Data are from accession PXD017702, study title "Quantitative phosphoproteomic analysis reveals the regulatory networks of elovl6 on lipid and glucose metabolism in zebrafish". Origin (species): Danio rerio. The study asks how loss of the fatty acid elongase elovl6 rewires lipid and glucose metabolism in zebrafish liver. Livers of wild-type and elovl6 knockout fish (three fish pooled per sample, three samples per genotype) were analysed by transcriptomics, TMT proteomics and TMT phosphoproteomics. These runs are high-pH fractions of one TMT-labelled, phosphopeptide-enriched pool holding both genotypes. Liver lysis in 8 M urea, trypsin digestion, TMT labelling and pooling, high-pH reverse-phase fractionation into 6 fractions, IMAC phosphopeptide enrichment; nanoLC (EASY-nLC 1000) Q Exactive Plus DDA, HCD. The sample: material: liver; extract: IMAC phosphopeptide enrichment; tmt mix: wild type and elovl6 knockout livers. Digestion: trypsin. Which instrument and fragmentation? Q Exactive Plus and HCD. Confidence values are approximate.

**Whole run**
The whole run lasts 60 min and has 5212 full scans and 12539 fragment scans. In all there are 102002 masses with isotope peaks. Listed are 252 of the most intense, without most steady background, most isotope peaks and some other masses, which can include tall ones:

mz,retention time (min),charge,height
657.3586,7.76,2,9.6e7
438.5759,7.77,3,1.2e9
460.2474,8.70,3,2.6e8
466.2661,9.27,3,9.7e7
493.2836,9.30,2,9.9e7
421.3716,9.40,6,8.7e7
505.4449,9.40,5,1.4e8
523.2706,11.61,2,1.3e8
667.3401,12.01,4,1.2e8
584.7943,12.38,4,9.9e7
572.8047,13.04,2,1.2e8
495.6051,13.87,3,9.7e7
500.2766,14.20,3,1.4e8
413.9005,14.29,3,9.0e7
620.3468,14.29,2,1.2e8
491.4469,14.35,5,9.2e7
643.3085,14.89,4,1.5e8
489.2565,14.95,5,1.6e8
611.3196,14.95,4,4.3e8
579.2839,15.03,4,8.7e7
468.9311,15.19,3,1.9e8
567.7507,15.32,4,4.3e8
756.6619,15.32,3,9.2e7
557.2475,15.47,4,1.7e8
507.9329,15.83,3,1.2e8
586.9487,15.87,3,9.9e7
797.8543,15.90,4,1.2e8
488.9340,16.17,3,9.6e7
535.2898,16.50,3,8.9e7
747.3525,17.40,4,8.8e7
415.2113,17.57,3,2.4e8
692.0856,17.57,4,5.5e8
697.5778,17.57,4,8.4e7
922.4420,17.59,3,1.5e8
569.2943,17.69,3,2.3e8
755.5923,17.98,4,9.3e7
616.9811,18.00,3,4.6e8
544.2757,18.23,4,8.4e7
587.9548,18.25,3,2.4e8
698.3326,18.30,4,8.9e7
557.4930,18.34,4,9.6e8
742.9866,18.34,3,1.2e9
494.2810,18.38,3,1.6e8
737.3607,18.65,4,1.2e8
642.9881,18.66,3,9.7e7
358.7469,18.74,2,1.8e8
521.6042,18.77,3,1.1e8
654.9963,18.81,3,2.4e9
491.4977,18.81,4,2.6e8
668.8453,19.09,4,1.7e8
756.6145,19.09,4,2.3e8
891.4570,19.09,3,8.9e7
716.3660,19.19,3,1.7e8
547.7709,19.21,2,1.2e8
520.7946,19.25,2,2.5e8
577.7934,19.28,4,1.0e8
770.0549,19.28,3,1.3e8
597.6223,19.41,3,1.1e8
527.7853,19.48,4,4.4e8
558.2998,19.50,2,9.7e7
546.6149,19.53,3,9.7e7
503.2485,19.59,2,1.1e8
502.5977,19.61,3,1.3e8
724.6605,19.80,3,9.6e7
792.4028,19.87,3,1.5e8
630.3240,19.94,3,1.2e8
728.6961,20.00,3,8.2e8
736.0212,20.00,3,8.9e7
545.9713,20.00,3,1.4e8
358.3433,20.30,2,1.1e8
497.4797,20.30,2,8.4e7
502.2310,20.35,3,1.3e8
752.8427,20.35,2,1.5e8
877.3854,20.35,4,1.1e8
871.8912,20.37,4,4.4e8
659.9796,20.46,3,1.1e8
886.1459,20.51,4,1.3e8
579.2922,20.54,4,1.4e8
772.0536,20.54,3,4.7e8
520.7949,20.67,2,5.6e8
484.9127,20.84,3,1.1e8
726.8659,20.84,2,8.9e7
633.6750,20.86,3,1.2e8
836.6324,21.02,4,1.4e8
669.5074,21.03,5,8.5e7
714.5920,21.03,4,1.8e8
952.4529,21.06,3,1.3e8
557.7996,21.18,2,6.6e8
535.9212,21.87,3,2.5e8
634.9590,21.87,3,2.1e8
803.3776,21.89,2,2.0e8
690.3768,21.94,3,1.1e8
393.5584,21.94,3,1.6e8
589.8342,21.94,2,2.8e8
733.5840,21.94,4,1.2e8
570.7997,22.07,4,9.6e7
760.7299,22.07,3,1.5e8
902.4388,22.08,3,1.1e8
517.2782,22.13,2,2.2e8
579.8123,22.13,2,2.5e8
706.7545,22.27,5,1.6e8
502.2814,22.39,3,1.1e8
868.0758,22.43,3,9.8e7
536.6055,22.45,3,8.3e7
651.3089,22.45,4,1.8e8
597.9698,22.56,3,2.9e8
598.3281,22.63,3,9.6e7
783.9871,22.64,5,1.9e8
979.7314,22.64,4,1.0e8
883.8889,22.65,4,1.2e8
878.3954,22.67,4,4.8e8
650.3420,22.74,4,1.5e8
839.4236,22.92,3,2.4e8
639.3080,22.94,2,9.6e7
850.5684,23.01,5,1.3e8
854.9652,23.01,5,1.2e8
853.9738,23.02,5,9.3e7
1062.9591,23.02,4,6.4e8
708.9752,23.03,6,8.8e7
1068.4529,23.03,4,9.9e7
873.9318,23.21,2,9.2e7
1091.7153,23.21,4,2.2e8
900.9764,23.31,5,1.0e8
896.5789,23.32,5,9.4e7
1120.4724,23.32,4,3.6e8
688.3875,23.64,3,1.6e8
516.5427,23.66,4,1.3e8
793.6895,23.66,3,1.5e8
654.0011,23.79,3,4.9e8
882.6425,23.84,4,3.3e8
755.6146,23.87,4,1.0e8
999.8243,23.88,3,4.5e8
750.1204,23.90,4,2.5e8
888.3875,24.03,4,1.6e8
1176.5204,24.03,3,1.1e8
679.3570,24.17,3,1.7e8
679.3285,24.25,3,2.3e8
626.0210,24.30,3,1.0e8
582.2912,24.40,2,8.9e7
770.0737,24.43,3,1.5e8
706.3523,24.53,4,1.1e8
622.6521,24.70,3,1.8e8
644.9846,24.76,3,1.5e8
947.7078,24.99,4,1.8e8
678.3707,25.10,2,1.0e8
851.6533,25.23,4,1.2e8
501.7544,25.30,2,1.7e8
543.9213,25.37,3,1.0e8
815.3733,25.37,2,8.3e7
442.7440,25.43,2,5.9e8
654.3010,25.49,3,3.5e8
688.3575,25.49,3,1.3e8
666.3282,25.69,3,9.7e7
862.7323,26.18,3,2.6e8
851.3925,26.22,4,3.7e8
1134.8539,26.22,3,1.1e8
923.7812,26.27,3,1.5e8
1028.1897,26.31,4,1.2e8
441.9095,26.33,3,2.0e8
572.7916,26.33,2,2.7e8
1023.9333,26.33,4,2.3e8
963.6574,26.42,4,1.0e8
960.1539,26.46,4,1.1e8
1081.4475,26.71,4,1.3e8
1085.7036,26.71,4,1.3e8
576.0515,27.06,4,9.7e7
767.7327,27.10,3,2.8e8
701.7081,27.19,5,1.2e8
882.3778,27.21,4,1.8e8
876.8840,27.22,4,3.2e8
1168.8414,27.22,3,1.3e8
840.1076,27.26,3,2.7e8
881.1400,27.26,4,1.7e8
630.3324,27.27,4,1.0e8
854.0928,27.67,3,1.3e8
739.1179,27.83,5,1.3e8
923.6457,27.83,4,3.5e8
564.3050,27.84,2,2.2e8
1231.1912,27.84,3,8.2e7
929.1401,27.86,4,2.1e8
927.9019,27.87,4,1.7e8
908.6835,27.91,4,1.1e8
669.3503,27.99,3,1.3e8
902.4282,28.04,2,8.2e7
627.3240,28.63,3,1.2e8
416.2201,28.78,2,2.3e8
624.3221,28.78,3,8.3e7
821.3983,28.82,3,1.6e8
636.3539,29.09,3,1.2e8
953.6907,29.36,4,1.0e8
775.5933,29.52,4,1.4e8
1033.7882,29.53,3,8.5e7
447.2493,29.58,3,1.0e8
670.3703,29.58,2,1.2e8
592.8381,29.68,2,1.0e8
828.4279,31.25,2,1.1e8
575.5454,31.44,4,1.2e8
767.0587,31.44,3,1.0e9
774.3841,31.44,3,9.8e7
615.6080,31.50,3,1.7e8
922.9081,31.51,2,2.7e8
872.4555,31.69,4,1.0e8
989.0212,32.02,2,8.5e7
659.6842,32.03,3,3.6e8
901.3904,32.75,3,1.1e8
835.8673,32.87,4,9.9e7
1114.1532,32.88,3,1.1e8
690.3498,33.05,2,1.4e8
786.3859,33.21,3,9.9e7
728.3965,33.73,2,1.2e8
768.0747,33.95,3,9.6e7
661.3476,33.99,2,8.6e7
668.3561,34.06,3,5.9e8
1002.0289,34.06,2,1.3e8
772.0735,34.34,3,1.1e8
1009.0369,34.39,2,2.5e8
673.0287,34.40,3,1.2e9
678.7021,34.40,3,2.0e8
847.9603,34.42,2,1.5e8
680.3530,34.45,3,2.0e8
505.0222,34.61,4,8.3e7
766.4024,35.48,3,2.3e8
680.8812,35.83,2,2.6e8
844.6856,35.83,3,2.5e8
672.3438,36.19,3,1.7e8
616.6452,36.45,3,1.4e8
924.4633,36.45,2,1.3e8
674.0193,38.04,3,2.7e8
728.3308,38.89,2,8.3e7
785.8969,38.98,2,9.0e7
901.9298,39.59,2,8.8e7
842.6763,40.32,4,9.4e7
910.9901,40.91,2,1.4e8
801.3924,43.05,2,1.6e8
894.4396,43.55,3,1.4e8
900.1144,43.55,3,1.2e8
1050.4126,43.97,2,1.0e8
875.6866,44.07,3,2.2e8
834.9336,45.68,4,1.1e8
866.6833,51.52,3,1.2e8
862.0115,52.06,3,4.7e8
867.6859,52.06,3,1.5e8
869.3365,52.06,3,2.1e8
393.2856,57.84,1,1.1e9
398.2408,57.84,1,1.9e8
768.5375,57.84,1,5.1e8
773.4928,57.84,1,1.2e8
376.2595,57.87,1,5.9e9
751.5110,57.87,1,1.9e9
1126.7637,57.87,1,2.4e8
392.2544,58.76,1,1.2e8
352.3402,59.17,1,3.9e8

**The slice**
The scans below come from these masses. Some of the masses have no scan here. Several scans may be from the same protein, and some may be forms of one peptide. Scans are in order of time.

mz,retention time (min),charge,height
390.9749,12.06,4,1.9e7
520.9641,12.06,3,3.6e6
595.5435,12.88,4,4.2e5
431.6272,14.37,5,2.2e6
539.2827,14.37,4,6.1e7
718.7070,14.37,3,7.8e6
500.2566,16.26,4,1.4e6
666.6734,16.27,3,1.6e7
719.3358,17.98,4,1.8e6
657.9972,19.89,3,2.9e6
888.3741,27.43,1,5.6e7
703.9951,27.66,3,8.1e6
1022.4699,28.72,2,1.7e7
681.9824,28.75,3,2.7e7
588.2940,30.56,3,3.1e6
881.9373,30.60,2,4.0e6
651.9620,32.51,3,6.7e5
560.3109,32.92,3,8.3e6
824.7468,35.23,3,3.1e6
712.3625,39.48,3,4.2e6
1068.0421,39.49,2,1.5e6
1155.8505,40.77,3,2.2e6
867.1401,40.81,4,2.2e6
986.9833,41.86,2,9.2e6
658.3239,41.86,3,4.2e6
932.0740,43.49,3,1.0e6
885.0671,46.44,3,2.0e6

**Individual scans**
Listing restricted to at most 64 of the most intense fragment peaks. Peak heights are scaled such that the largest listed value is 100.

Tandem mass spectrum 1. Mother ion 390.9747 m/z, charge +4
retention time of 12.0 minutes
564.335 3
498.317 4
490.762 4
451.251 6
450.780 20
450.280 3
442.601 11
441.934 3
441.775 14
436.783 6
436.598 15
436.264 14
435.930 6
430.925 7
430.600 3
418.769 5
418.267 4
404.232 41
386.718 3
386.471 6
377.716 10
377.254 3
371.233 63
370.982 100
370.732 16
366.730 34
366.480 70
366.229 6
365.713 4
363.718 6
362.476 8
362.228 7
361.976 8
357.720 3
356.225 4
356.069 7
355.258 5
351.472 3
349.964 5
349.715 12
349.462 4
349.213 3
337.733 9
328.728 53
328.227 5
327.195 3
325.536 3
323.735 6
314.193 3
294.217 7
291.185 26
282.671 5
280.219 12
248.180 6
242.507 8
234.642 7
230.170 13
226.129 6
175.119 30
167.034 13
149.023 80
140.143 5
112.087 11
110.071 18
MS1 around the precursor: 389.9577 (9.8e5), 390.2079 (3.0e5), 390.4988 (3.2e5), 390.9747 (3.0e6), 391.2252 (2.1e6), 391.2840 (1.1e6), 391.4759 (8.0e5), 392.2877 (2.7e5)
Peaks accounted for:
110.07: imm. H
112.09: imm. R-NH3
175.12: y1
226.13: y3-NH3²⁺
230.17: tag ion
234.64: y3²⁺
282.67: y4-NH3²⁺
291.19: y4²⁺
294.22: b1²⁺
314.19: y2-NH3
328.73: b2-H3PO4²⁺
366.48: precursor-H3PO4⁴⁺
366.73: precursor-H3PO4⁴⁺ M+1
377.25: b3-H3PO4²⁺
377.72: b2²⁺
386.47: precursor-H2O⁴⁺
386.72: precursor-NH3⁴⁺
404.23: y6²⁺
441.78: b4-H3PO4²⁺
451.25: y3-NH3
490.76: b4²⁺
498.32: b5-H3PO4²⁺
564.34: y4-NH3
Putative peptide: (tmt)-K(tmt)S(ph)PEIHRR 99%

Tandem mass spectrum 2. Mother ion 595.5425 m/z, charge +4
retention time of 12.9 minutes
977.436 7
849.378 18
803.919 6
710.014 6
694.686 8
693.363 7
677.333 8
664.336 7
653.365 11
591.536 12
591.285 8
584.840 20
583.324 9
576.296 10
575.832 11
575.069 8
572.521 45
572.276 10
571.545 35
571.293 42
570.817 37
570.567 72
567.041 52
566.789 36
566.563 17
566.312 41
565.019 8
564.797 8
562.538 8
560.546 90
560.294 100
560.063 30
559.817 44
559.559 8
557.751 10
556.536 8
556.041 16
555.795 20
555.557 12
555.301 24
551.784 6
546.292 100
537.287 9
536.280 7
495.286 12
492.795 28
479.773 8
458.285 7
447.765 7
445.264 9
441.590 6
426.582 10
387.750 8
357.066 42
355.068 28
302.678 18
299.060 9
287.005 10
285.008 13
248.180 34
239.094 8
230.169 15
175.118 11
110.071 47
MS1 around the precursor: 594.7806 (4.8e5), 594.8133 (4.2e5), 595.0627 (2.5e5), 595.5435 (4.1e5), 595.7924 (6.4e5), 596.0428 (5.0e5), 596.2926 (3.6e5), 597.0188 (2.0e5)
Peaks accounted for: none made
Putative peptide: none found

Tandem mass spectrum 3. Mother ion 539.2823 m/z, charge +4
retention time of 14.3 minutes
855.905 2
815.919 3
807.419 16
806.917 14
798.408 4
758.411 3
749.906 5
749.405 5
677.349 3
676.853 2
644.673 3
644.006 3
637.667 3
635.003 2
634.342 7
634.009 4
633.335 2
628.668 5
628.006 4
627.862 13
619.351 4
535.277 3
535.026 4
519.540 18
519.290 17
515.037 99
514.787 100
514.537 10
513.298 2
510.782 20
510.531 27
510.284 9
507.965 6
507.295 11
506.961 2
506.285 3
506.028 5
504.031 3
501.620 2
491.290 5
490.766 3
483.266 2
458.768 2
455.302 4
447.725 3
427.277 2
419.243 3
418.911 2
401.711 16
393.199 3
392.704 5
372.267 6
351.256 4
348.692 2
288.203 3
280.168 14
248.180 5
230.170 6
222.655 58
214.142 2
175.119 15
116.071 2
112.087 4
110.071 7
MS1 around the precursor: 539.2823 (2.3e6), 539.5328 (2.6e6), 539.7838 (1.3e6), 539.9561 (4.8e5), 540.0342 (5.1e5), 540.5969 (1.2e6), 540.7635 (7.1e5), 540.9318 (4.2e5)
Peaks accounted for:
112.09: imm. R-NH3
175.12: y1
214.14: y3-NH3²⁺
222.66: y3²⁺
230.17: tag ion
280.17: y4²⁺
372.27: b2²⁺
392.70: y6-H2O²⁺
393.20: y6-NH3²⁺
401.71: y6²⁺
427.28: y3-NH3
455.30: b4-H3PO4²⁺
514.79: precursor-H3PO4⁴⁺
515.04: precursor-H3PO4⁴⁺ M+1
535.03: precursor-NH3⁴⁺
535.28: precursor-NH3⁴⁺ M+1
627.86: b7-H3PO4²⁺
676.85: b7²⁺
677.35: b7²⁺ M+1
749.41: b9-H3PO4²⁺
749.91: b9-H3PO4²⁺ M+1
806.92: b10-H3PO4²⁺
807.42: b10-H3PO4²⁺ M+1
855.91: b10²⁺
Putative peptide: (tmt)-K(tmt)RPS(ph)TEDQDDLRR 85%; or (tmt)-K(tmt)RPST(ph)EDQDDLRR 10%

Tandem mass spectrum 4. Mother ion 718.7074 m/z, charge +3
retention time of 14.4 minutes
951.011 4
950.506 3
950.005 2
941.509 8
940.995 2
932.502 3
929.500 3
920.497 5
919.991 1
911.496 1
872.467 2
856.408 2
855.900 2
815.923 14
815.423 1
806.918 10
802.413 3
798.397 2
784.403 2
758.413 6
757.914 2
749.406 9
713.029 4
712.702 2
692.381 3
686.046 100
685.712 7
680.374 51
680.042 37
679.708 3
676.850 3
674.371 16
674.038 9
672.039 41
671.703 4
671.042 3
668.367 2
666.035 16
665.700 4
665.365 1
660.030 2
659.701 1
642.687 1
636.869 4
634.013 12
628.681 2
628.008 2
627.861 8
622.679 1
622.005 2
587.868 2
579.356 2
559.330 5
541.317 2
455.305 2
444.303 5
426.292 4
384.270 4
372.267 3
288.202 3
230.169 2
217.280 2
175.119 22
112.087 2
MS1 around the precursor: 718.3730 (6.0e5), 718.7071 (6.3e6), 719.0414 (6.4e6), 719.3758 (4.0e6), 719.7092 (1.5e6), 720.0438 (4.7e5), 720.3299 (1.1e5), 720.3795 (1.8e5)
Same neutral mass as scan 3, in a different charge state and at about the same time. Recurring here: scan 3's b2²⁺, b7²⁺, b10²⁺ and y1.
Peaks accounted for:
112.09: imm. R-NH3
175.12: y1
230.17: tag ion
372.27: b2²⁺
426.29: y3-H2O
444.30: y3
455.31: b4-H3PO4²⁺
541.32: y4-H2O
559.33: y4
627.86: b7-H3PO4²⁺
676.85: b7²⁺
686.05: precursor-H3PO4³⁺
712.70: precursor-H2O³⁺
713.03: precursor-NH3³⁺
749.41: b9-H3PO4²⁺
784.40: y6-H2O
798.40: b9²⁺
802.41: y6
806.92: b10-H3PO4²⁺
855.90: b10²⁺
856.41: b10²⁺ M+1
941.51: b12-H3PO4²⁺
Putative peptide: (tmt)-K(tmt)RPS(ph)TEDQDDLRR 90%; or (tmt)-K(tmt)RPST(ph)EDQDDLRR 10%

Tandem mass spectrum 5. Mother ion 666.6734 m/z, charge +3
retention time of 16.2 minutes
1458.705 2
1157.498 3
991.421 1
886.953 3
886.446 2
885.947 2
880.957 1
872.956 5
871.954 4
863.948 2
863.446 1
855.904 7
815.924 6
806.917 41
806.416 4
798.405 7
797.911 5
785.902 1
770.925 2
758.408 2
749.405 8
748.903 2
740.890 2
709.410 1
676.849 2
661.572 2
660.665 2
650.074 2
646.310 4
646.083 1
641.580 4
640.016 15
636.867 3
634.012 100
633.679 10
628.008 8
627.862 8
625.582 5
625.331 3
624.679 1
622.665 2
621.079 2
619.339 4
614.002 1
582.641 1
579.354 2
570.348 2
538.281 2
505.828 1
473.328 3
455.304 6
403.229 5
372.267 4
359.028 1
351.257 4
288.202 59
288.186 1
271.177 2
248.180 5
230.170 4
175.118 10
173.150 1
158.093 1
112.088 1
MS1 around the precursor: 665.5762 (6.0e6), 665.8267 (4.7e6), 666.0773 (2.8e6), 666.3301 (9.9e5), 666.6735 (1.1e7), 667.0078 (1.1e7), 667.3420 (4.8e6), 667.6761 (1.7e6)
Compared with scan 3, the neutral mass is about 156.10 Da lighter. Shared peaks include scan 3's b2²⁺, b7²⁺, b10²⁺ and y1.
Peaks accounted for:
112.09: imm. R-NH3
158.09: y1-NH3
175.12: y1
230.17: tag ion
271.18: y2-NH3
288.20: y2
372.27: b2²⁺
403.23: y3
455.30: b4-H3PO4²⁺
505.83: b5-H3PO4²⁺
570.35: b6-H3PO4²⁺
619.34: b6²⁺
627.86: b7-H3PO4²⁺
634.01: precursor-H3PO4³⁺
646.31: y5
660.67: precursor-H2O³⁺
676.85: b7²⁺
749.41: b9-H3PO4²⁺
806.92: b10-H3PO4²⁺
855.90: b10²⁺
991.42: y8
1157.50: y10-H3PO4
Putative peptide: (tmt)-K(tmt)RPS(ph)TEDQDDLR 99%

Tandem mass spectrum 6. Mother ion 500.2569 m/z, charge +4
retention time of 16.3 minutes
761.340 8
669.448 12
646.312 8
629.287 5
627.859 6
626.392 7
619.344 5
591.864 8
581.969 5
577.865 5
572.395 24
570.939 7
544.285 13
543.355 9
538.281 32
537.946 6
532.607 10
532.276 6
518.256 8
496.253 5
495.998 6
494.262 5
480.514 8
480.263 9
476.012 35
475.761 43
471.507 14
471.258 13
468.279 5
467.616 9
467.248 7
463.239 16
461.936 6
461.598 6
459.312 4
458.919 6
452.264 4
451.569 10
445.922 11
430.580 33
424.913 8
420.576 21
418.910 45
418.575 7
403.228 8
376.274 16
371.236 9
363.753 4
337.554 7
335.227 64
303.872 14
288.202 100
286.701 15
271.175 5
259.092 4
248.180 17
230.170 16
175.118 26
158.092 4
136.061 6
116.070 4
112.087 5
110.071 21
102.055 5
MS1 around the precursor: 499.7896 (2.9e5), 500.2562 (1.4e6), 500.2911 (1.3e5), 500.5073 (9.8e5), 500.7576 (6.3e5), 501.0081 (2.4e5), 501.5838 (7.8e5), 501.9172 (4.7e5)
Same neutral mass as scan 5, in a different charge state and at about the same time. The peaks in common include that scan's b6²⁺, y1, y2, y3 and y5.
Peaks accounted for:
102.06: imm. E
112.09: imm. R-NH3
158.09: y1-NH3
175.12: y1
230.17: tag ion
271.18: y2-NH3
288.20: y2
363.75: b2-NH3²⁺
403.23: y3
451.57: b7³⁺
475.76: precursor-H3PO4⁴⁺
476.01: precursor-H3PO4⁴⁺ M+1
494.26: b8³⁺
496.00: precursor-NH3⁴⁺
496.25: precursor-NH3⁴⁺ M+1
518.26: y4
570.94: b10³⁺
619.34: b6²⁺
627.86: b7-H3PO4²⁺
629.29: y5-NH3
646.31: y5
761.34: y6
Putative peptide: (tmt)-K(tmt)RPS(ph)TEDQDDLR 65%; or (tmt)-K(tmt)RPST(ph)EDQDDLR 35%

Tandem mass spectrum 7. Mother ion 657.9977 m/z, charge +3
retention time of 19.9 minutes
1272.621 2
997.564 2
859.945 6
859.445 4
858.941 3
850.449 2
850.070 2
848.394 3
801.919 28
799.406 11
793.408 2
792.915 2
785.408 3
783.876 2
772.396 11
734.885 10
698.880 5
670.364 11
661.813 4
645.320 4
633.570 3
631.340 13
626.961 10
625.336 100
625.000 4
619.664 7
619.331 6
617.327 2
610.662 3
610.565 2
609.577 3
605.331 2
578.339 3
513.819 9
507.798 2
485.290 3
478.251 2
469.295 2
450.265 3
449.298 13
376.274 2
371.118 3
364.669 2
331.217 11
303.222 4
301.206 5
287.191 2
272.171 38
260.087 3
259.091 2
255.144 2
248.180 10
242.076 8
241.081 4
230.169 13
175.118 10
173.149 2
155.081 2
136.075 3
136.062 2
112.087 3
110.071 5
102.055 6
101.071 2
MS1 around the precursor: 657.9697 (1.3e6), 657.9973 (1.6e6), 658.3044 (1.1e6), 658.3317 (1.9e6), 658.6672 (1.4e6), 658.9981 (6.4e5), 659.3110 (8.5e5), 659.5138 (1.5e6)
Peaks accounted for:
101.07: imm. Q
110.07: imm. H
112.09: imm. R-NH3
155.08: internal PG
175.12: y1
230.17: tag ion
255.14: y2-NH3
272.17: y2
303.22: a1
331.22: b1
478.25: y4-H3PO4
485.29: b3
507.80: y9-H3PO4²⁺
617.33: a4
625.34: precursor-H3PO4³⁺
645.32: b4
698.88: b11²⁺
772.40: y14-H3PO4²⁺
801.92: b13-H3PO4²⁺
850.45: b14-H3PO4²⁺
Putative peptide: (tmt)-TPGC(cam)QSPGLLRHS(ph)PR 99%

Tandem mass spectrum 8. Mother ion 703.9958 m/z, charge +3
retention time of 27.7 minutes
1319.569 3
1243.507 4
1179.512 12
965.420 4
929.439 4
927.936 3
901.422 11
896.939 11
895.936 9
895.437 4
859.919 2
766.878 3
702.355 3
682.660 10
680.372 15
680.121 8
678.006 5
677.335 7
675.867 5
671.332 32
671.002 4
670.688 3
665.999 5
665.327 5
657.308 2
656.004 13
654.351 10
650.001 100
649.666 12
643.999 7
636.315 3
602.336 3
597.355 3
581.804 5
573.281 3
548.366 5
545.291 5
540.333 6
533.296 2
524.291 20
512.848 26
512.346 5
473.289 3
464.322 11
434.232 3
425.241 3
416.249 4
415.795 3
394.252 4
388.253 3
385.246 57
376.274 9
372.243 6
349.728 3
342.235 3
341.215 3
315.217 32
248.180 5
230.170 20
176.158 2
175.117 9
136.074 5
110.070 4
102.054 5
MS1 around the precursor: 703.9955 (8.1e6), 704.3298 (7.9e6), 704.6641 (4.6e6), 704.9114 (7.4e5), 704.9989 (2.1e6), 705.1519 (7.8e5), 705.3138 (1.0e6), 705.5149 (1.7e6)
Peaks accounted for:
102.05: imm. E
136.07: imm. Y
175.12: y1
230.17: tag ion
315.22: y3²⁺
349.73: y4-H3PO4²⁺
385.25: y5-H3PO4²⁺
388.25: a1
416.25: b1
434.23: y5²⁺
524.29: y7-H3PO4²⁺
545.29: b2
573.28: y7²⁺
581.80: y8-H3PO4²⁺
671.33: precursor-H3PO4³⁺
682.66: precursor-CH4SO³⁺
901.42: b6-CH4SO
965.42: b6
1179.51: b8-CH4SO
1243.51: b8
Putative peptide: (tmt)-WEGM(ox)TDYDAS(ph)PK(tmt)R 99%

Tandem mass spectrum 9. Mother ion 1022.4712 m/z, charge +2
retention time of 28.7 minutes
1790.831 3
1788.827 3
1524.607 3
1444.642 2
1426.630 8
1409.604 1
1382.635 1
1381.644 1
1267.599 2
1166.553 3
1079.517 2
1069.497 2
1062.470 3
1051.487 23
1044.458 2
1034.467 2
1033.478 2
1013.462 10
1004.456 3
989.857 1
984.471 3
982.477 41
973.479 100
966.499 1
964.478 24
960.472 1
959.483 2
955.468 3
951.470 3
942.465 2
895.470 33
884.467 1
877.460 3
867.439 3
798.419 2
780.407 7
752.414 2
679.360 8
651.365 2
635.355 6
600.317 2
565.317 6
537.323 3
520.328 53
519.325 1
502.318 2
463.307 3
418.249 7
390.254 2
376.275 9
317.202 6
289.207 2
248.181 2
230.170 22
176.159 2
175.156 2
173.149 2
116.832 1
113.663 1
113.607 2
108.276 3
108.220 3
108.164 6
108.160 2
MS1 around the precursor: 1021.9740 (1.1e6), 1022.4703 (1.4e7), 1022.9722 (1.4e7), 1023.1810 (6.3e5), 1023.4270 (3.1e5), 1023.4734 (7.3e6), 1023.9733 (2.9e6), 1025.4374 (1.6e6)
Peaks accounted for:
230.17: tag ion
289.21: a1
317.20: b1
376.28: y1
390.25: a2
418.25: b2
463.31: y2
502.32: y3-H2O
520.33: y3
537.32: a3
565.32: b3
635.36: y4
651.37: a4
679.36: b4
752.41: a5
780.41: b5
798.42: y5
867.44: b6
877.46: y6-H2O
895.47: y6
973.48: precursor-H3PO4²⁺
1013.46: precursor-H2O²⁺
1044.46: y7-H2O
1051.49: b8-H3PO4
1062.47: y7
1079.52: y8-H3PO4
1166.55: y9-H3PO4
1267.60: y10-H3PO4
1381.64: y11-H3PO4
1426.63: b11-H3PO4
1524.61: b11
Putative peptide: (tmt)-STFNTSDS(ph)PYDGSK(tmt) 99%

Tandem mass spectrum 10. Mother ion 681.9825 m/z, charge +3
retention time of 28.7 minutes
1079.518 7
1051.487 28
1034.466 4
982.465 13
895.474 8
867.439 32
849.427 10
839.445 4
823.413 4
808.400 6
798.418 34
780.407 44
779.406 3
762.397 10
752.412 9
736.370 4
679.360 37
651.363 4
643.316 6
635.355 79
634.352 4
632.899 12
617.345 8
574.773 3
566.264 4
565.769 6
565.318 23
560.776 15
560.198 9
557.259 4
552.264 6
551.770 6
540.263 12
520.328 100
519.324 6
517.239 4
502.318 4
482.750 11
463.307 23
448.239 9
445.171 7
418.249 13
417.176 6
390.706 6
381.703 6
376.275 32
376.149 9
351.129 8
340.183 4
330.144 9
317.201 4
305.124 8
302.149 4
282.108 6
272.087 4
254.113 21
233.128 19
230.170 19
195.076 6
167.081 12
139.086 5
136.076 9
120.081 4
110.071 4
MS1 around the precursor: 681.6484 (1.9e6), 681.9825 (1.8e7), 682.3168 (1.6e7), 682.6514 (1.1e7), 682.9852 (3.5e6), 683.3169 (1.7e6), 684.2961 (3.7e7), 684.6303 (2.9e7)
Same neutral mass as scan 9, at another charge and at about the same time. The peaks in common include scan 9's b5, b6, y1, y2, y3, y4, y5 and y6.
Peaks accounted for:
120.08: imm. F
136.08: imm. Y
230.17: tag ion
317.20: b1
376.15: internal PYD
376.28: y1
390.71: y5-H2O²⁺
418.25: b2
448.24: y6²⁺
463.31: y2
482.75: y7-H3PO4²⁺
502.32: y3-H2O
520.33: y3
540.26: y8-H3PO4²⁺
565.32: b3
617.35: y4-H2O
635.36: y4
651.36: a4
679.36: b4
752.41: a5
762.40: b5-H2O
780.41: b5
798.42: y5
839.45: a6
849.43: b6-H2O
867.44: b6
895.47: y6
982.47: b7
1051.49: b8-H3PO4
1079.52: y8-H3PO4
Putative peptide: (tmt)-STFNTSDS(ph)PYDGSK(tmt) 99%

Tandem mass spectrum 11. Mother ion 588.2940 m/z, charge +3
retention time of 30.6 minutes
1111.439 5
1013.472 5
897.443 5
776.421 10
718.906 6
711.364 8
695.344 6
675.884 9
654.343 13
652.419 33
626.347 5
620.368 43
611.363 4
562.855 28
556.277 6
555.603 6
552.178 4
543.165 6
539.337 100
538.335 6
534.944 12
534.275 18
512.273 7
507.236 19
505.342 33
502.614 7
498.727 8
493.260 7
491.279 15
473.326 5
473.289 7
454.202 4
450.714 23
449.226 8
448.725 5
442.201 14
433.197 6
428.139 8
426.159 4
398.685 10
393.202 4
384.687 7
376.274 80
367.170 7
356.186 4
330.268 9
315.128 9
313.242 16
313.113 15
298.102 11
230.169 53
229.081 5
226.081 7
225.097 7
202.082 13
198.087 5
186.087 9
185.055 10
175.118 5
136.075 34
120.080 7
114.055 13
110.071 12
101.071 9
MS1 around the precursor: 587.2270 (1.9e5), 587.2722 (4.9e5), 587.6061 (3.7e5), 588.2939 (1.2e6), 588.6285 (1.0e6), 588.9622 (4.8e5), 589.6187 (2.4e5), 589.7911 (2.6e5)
Peaks accounted for:
101.07: imm. Q
114.06: b1
136.08: imm. Y
229.08: b2
230.17: tag ion
298.10: b3-H3PO4
376.27: y1
426.16: b4-H3PO4
473.29: internal DK(tmt)
505.34: y4²⁺
507.24: b7-H3PO4²⁺
539.34: y2
562.86: y5²⁺
611.36: y6-H2O²⁺
620.37: y6²⁺
652.42: y3
675.88: y7-NH3²⁺
718.91: y8-H3PO4²⁺
776.42: y9-H3PO4²⁺
1013.47: b7-H3PO4
1111.44: b7
Putative peptide: (ac)-ADS(ph)QDDK(tmt)LYK(tmt) 99%

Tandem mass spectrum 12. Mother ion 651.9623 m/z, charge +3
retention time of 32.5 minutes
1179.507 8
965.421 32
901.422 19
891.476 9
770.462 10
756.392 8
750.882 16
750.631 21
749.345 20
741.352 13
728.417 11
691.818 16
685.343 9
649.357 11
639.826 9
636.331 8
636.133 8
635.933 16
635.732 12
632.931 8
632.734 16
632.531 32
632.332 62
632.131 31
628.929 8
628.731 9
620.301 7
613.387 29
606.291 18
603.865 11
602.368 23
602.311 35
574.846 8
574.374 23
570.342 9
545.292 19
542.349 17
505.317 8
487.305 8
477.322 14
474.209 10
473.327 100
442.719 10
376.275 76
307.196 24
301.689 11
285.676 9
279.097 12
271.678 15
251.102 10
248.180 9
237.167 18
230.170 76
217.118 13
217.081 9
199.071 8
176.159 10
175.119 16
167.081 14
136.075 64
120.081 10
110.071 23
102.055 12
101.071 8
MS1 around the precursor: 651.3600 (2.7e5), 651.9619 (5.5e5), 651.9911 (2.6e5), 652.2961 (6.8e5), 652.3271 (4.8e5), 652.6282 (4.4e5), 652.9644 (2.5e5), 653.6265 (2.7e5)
Against scan 8, this peptide measures about 156.10 Da lighter. Recurring here: that scan's b2 and b6. Moved by the same mass, divided by the ion's charge: scan 8's y3²⁺ to 237.17 (y2²⁺ here).
Peaks accounted for:
102.06: imm. E
136.08: imm. Y
230.17: tag ion
237.17: y2²⁺
271.68: y3-H3PO4²⁺
307.20: y4-H3PO4²⁺
376.28: y1
473.33: y2
542.35: y3-H3PO4
545.29: b2
602.31: b3
613.39: y4-H3PO4
728.42: y5-H3PO4
749.35: b4
891.48: y6-H3PO4
901.42: b6-CH4SO
965.42: b6
1179.51: b8-CH4SO
Putative peptide: (tmt)-WEGM(ox)TDYDAS(ph)PK(tmt) 99%

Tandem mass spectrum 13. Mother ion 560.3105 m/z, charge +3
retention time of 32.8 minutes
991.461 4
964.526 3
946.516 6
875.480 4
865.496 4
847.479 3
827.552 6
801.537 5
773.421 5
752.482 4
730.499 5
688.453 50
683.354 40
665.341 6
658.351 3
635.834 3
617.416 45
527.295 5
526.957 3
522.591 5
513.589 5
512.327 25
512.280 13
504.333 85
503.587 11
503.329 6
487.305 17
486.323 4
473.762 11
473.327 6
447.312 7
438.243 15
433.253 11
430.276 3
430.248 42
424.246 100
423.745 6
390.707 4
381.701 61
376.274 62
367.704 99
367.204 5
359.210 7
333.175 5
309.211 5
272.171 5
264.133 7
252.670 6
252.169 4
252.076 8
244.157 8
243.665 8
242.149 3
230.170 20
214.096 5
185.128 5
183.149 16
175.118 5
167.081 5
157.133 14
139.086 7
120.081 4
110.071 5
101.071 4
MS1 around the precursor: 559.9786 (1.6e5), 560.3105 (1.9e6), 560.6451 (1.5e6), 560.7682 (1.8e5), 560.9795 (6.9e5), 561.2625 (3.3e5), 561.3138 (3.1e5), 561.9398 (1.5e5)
Peaks accounted for:
101.07: imm. Q
230.17: tag ion
244.16: y2-NH3²⁺
252.67: y2²⁺
309.21: y3²⁺
359.21: b1
376.27: y1
430.25: b2
486.32: y2-H2O
487.31: y2-NH3
504.33: y2
617.42: y3
683.35: b5-H3PO4
688.45: y4
801.54: y5
964.53: b8-H3PO4
991.46: b7
Putative peptide: (tmt)-EAPSS(ph)PIAIQK(tmt) 80%; or (tmt)-EAPS(ph)SPIAIQK(tmt) 20%

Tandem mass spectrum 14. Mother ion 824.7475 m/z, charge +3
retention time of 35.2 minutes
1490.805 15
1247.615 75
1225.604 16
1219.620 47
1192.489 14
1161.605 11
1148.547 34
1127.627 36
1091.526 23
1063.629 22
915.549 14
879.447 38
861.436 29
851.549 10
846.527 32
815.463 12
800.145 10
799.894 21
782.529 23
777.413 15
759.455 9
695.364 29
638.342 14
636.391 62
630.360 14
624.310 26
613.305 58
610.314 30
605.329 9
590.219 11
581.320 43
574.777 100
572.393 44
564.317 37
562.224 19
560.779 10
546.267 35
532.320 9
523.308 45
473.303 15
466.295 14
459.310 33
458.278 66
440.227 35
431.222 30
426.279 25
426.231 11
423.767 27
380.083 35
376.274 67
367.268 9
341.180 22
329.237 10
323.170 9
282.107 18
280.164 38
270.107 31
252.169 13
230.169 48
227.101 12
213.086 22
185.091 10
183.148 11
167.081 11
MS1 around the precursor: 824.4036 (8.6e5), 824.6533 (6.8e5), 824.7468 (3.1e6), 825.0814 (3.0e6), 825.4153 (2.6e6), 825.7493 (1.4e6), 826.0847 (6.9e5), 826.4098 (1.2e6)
Peaks accounted for:
167.08: internal PS-H2O
185.09: internal PS
213.09: internal PD
230.17: tag ion
270.11: internal PDG
329.24: b1
376.27: y1
380.08: internal PDS(ph)
423.77: y5²⁺
431.22: b7-H2O²⁺
440.23: b7²⁺
458.28: y6-H3PO4²⁺
459.31: y2-CH4SO
466.30: b2
523.31: y2
546.27: b9²⁺
564.32: y8-H3PO4²⁺
572.39: y3-CH4SO
574.78: b10²⁺
581.32: b3
590.22: internal PDS(ph)PI
613.31: y8²⁺
624.31: b11²⁺
636.39: y3
638.34: b4
695.36: b5
782.53: y5-CH4SO
846.53: y5
861.44: b7-H2O
879.45: b7
915.55: y6-H3PO4
1091.53: b9
1127.63: y8-H3PO4
1148.55: b10
1161.61: y8-CH4SO
1219.62: a11
1225.60: y8
1247.62: b11
Putative peptide: (tmt)-VHDGGPSPDGVPDS(ph)PILM(ox)K(tmt) 99%

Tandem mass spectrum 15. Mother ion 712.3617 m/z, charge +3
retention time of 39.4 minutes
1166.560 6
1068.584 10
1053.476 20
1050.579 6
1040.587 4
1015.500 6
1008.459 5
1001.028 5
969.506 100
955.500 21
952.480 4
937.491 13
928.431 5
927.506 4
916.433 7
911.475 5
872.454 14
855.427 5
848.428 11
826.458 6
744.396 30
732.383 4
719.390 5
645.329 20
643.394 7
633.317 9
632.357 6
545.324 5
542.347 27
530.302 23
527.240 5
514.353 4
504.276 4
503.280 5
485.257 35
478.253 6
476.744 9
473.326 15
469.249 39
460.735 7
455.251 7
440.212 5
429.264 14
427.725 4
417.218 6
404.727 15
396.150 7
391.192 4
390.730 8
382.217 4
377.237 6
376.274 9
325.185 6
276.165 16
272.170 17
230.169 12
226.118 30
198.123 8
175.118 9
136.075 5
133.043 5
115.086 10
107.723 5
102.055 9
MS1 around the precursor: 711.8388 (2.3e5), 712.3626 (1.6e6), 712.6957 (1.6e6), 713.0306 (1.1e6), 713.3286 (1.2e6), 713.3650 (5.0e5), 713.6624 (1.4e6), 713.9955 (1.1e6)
Peaks accounted for:
102.06: imm. E
175.12: y1
198.12: internal PQ-CO
226.12: internal PQ
230.17: tag ion
325.19: internal PQV
417.22: y3
427.73: y7-H2O²⁺
429.26: b2
440.21: internal PQVD
476.74: y8-NH3²⁺
485.26: y8²⁺
514.35: a3
530.30: y4
542.35: b3
643.39: b4
645.33: y5
744.40: y6
826.46: b6-H3PO4
855.43: y7-NH3
872.45: y7
952.48: y8-NH3
955.50: b7-H3PO4
969.51: y8
1053.48: b7
1068.58: b8-H3PO4
1166.56: b8
Putative peptide: (tmt)-AQLTS(ph)NEIPQVDLNQR 98%

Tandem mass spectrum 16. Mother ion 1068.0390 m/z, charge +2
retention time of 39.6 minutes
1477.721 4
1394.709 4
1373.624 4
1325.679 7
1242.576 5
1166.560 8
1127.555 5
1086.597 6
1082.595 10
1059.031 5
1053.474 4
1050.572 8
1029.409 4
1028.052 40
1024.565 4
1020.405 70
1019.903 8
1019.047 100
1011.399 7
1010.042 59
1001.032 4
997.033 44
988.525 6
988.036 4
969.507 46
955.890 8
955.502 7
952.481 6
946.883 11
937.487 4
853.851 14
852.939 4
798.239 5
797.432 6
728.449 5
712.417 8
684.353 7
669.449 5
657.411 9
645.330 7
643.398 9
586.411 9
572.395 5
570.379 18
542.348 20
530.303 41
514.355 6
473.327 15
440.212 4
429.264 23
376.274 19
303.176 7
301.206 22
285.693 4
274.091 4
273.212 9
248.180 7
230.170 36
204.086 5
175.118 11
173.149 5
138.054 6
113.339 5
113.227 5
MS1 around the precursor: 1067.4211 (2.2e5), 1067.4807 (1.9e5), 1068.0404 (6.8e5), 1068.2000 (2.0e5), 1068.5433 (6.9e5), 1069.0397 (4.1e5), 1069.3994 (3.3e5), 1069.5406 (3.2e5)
The same neutral mass as scan 15, at another charge and at about the same time. The peaks in common include scan 15's b3, b4, b7, b8, y1, y4, y5 and y8.
Peaks accounted for:
175.12: y1
230.17: tag ion
273.21: a1
301.21: b1
303.18: y2
429.26: b2
440.21: internal PQVD
514.36: a3
530.30: y4
542.35: b3
643.40: b4
645.33: y5
712.42: b5-H3PO4
952.48: y8-NH3
955.50: b7-H3PO4
969.51: y8
1019.05: precursor-H3PO4²⁺
1053.47: b7
1059.03: precursor-H2O²⁺
1082.60: y9
1166.56: b8
1325.68: y11
1394.71: y12-H3PO4
Putative peptide: (tmt)-AQLTS(ph)NEIPQVDLNQR 98%

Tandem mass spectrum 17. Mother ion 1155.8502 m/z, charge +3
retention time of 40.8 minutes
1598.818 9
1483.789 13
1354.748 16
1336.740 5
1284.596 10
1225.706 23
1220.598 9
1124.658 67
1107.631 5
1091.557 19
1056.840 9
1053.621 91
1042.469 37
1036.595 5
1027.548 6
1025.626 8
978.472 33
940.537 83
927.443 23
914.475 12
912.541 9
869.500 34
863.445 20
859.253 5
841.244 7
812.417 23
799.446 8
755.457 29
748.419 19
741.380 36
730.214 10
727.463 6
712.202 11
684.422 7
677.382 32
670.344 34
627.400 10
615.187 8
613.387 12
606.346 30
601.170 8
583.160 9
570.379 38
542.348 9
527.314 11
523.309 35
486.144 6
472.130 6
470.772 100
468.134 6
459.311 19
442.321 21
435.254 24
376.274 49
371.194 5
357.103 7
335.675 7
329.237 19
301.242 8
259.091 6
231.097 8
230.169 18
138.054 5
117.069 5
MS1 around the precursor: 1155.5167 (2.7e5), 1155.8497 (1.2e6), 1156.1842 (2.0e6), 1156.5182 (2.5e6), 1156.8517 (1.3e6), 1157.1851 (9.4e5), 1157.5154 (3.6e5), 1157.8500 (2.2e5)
Peaks accounted for:
230.17: tag ion
231.10: internal TE
259.09: internal EE
301.24: a1
329.24: b1
335.68: y3²⁺
371.19: y4²⁺
376.27: y1
442.32: b2
459.31: y2-CH4SO
523.31: y2
570.38: b3
606.35: y3-CH4SO
627.40: b4
670.34: y3
677.38: y4-CH4SO
727.46: a5
741.38: y4
748.42: y5-CH4SO
755.46: b5
812.42: y5
863.45: y6-CH4SO
869.50: b6
912.54: a7
927.44: y6
940.54: b7
978.47: y7-CH4SO
1025.63: a8
1036.60: b8-NH3
1042.47: y7
1053.62: b8
1091.56: y8-CH4SO
1107.63: b9-NH3
1124.66: b9
1220.60: y9-CH4SO
1225.71: b10
1284.60: y9
1336.74: b11-H2O
1354.75: b11
1483.79: b12
1598.82: b13
Putative peptide: (tmt)-VLQGQNALATEEDGS(ph)DDEELDDAAM(ox)M(ox)K(tmt) 99%

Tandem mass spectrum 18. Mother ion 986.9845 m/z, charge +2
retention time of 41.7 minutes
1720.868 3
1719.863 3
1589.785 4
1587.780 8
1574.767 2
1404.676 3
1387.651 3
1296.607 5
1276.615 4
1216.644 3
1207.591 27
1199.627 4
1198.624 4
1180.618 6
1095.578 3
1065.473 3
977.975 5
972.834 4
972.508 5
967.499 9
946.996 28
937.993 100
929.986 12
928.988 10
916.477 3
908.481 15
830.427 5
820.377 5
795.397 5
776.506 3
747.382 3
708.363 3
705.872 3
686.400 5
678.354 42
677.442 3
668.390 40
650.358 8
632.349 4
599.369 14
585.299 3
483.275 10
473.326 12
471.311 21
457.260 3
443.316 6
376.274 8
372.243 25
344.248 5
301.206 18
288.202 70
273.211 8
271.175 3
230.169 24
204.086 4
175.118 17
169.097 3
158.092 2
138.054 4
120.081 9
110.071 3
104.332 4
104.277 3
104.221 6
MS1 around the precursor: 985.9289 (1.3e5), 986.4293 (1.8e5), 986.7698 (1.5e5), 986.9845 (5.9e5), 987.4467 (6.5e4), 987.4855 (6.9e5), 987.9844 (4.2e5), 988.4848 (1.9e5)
Peaks accounted for:
120.08: imm. F
158.09: y1-NH3
175.12: y1
230.17: tag ion
271.18: y2-NH3
273.21: a1
288.20: y2
301.21: b1
344.25: a2
372.24: b2
443.32: a3
471.31: b3
599.37: b4
668.39: b5-H3PO4
708.36: y6
795.40: y7
908.48: y8
937.99: precursor-H3PO4²⁺
967.50: b8-H3PO4
977.98: precursor-H2O²⁺
1065.47: b8
1207.59: y11
1276.62: y12-H3PO4
1404.68: y13-H3PO4
1574.77: y15-H3PO4
1587.78: b14-H3PO4
Putative peptide: (tmt)-AAVQS(ph)PSDISGFTDLR 95%

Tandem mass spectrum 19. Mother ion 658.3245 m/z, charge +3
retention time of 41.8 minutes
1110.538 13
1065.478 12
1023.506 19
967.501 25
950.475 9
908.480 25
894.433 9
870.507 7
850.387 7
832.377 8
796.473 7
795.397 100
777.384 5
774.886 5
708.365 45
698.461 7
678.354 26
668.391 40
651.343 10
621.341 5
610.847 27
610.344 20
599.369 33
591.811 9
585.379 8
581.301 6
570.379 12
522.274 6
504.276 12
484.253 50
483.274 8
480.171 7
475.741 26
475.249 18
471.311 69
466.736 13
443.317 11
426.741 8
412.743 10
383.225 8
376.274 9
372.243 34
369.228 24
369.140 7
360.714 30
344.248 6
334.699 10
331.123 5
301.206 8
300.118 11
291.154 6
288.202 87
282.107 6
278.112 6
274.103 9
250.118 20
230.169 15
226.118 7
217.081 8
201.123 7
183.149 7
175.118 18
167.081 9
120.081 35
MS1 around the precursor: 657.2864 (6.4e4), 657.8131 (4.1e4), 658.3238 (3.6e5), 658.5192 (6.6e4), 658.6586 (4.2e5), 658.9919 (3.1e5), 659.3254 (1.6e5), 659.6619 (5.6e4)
The same neutral mass as scan 18, at another charge and at about the same time. The peaks in common include scan 18's b3, b4, b8, y1, y2, y6, y7 and y8.
Peaks accounted for:
120.08: imm. F
175.12: y1
201.12: internal IS
217.08: internal TD
230.17: tag ion
282.11: internal PSD-H2O
288.20: y2
300.12: internal PSD
301.21: b1
344.25: a2
372.24: b2
443.32: a3
471.31: b3
504.28: y4
599.37: b4
651.34: y5
668.39: b5-H3PO4
708.37: y6
777.38: y7-H2O
795.40: y7
908.48: y8
967.50: b8-H3PO4
1023.51: y9
1065.48: b8
1110.54: y10
Putative peptide: (tmt)-AAVQS(ph)PSDISGFTDLR 99%

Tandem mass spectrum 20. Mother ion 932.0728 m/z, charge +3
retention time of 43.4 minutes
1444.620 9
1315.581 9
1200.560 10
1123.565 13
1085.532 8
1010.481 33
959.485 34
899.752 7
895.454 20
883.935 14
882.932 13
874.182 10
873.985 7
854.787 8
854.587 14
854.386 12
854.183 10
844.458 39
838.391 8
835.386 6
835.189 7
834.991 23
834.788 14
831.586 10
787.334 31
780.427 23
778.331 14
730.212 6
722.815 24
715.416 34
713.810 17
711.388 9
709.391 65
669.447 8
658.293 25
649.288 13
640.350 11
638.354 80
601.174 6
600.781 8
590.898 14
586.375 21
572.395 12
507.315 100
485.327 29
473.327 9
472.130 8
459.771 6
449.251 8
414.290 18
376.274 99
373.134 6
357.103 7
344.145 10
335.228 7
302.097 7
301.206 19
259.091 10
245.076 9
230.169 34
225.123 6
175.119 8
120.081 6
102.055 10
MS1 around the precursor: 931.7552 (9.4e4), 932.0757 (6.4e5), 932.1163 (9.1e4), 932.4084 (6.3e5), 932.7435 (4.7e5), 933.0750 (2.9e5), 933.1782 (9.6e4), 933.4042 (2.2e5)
Peaks accounted for:
102.06: imm. E
230.17: tag ion
245.08: internal ED
259.09: internal EE
301.21: b1
302.10: internal EDG
344.15: internal LDD
373.13: internal DDAA
376.27: y1
414.29: b2
485.33: b3
507.32: y2
586.38: b4
638.35: y3
709.39: y4
715.42: b5
780.43: y5
844.46: b6
895.45: y6
959.49: b7
1010.48: y7
1085.53: b9-H3PO4
1123.57: y8
1200.56: b10-H3PO4
1315.58: b11-H3PO4
1444.62: b12-H3PO4
Putative peptide: (tmt)-ALATEEDGS(ph)DDEELDDAAMMK(tmt) 99%

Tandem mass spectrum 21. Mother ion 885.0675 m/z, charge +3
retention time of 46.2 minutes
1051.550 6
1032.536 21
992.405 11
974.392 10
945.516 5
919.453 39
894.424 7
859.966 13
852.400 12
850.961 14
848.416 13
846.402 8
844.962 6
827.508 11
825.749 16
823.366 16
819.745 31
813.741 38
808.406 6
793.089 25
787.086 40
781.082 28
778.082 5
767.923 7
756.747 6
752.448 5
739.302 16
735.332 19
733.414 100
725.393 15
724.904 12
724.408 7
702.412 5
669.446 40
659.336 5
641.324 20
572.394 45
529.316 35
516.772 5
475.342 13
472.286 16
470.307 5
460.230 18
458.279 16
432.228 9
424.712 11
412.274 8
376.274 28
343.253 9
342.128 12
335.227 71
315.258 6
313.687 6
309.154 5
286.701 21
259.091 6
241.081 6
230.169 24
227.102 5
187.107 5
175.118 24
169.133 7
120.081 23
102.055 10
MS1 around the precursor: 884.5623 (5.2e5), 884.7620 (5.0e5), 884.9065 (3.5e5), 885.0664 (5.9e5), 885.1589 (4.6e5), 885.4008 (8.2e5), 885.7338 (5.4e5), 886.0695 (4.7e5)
Peaks accounted for:
120.08: imm. F
175.12: y1
230.17: tag ion
315.26: a1
343.25: b1
412.27: b2-H3PO4
470.31: y4
724.41: y14-H2O²⁺
724.90: y14-NH3²⁺
733.41: y14²⁺
739.30: b4-H3PO4
767.92: y15-H3PO4²⁺
808.41: y15-NH3²⁺
827.51: y7
852.40: precursor-H3PO4³⁺
859.97: y17-H3PO4²⁺
Putative peptide: (tmt)-IS(ph)C(cam)S(ph)PSS(ph)PPSSGGRPLFPVVR 60%; or (tmt)-IS(ph)C(cam)SPS(ph)S(ph)PPSSGGRPLFPVVR 20%

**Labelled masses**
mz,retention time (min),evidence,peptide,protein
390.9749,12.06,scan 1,(tmt)-K(tmt)S(ph)PEIHRR,thrap3b
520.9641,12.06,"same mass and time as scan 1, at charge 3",(tmt)-K(tmt)S(ph)PEIHRR,thrap3b
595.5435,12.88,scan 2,unassigned,-
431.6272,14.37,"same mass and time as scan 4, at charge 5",(tmt)-K(tmt)RPS(ph)TEDQDDLRR (site uncertain),cdkn1ba
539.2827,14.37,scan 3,(tmt)-K(tmt)RPS(ph)TEDQDDLRR (site uncertain),cdkn1ba
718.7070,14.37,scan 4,(tmt)-K(tmt)RPS(ph)TEDQDDLRR (site uncertain),cdkn1ba
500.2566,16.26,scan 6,(tmt)-K(tmt)RPS(ph)TEDQDDLR (site uncertain),cdkn1ba
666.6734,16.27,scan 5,(tmt)-K(tmt)RPS(ph)TEDQDDLR,cdkn1ba
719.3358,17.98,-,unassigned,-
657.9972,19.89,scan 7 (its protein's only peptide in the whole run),(tmt)-TPGC(cam)QSPGLLRHS(ph)PR,axin2 (rests on one peptide)
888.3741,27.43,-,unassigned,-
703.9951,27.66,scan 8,(tmt)-WEGM(ox)TDYDAS(ph)PK(tmt)R,thrap3b
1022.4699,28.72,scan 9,(tmt)-STFNTSDS(ph)PYDGSK(tmt),thrap3b
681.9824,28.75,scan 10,(tmt)-STFNTSDS(ph)PYDGSK(tmt),thrap3b
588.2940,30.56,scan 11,(ac)-ADS(ph)QDDK(tmt)LYK(tmt),parp1
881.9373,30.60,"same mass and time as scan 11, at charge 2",(ac)-ADS(ph)QDDK(tmt)LYK(tmt),parp1
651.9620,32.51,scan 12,(tmt)-WEGM(ox)TDYDAS(ph)PK(tmt),thrap3b
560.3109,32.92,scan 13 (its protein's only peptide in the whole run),(tmt)-EAPSS(ph)PIAIQK(tmt) (site uncertain),pnpla7b (rests on one peptide)
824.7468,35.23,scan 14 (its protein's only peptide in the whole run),(tmt)-VHDGGPSPDGVPDS(ph)PILM(ox)K(tmt),stim1a (rests on one peptide)
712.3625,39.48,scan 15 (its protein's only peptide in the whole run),(tmt)-AQLTS(ph)NEIPQVDLNQR,psap (rests on one peptide)
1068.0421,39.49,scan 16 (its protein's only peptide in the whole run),(tmt)-AQLTS(ph)NEIPQVDLNQR,psap (rests on one peptide)
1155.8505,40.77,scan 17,(tmt)-VLQGQNALATEEDGS(ph)DDEELDDAAM(ox)M(ox)K(tmt),mybbp1a
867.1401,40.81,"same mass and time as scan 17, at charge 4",(tmt)-VLQGQNALATEEDGS(ph)DDEELDDAAM(ox)M(ox)K(tmt),mybbp1a
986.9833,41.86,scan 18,(tmt)-AAVQS(ph)PSDISGFTDLR,parp1
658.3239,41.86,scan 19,(tmt)-AAVQS(ph)PSDISGFTDLR,parp1
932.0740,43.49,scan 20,(tmt)-ALATEEDGS(ph)DDEELDDAAMMK(tmt),mybbp1a
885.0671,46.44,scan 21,(tmt)-IS(ph)C(cam)S(ph)PSS(ph)PPSSGGRPLFPVVR (uncertain),"thrap3b, if the peptide is right"

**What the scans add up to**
- Scans 1, 8, 9, 10 and 12: 4 peptides of Thyroid hormone receptor-associated protein 3b isoform X1 (thrap3b, A0AB32TCL0). These scans cover residues 231-243, 346-359 and 598-605 of its 898 residues. Scan 21 may belong here too.
- Scans 3, 4, 5 and 6: 2 peptides of Cyclin-dependent kinase inhibitor 1B (cdkn1ba, Q5RGY9). These scans cover residues 143-155 of its 187 residues.
- Scans 11, 18 and 19: 2 peptides of Poly [ADP-ribose] polymerase 1 (parp1, Q5RHR0). These scans cover residues 2-11 and 62-77 of its 1013 residues.
- Scans 17 and 20: 2 peptides of Myb-binding protein 1A-like protein (mybbp1a, Q6DRL5). These scans cover residues 796-822 of its 1269 residues.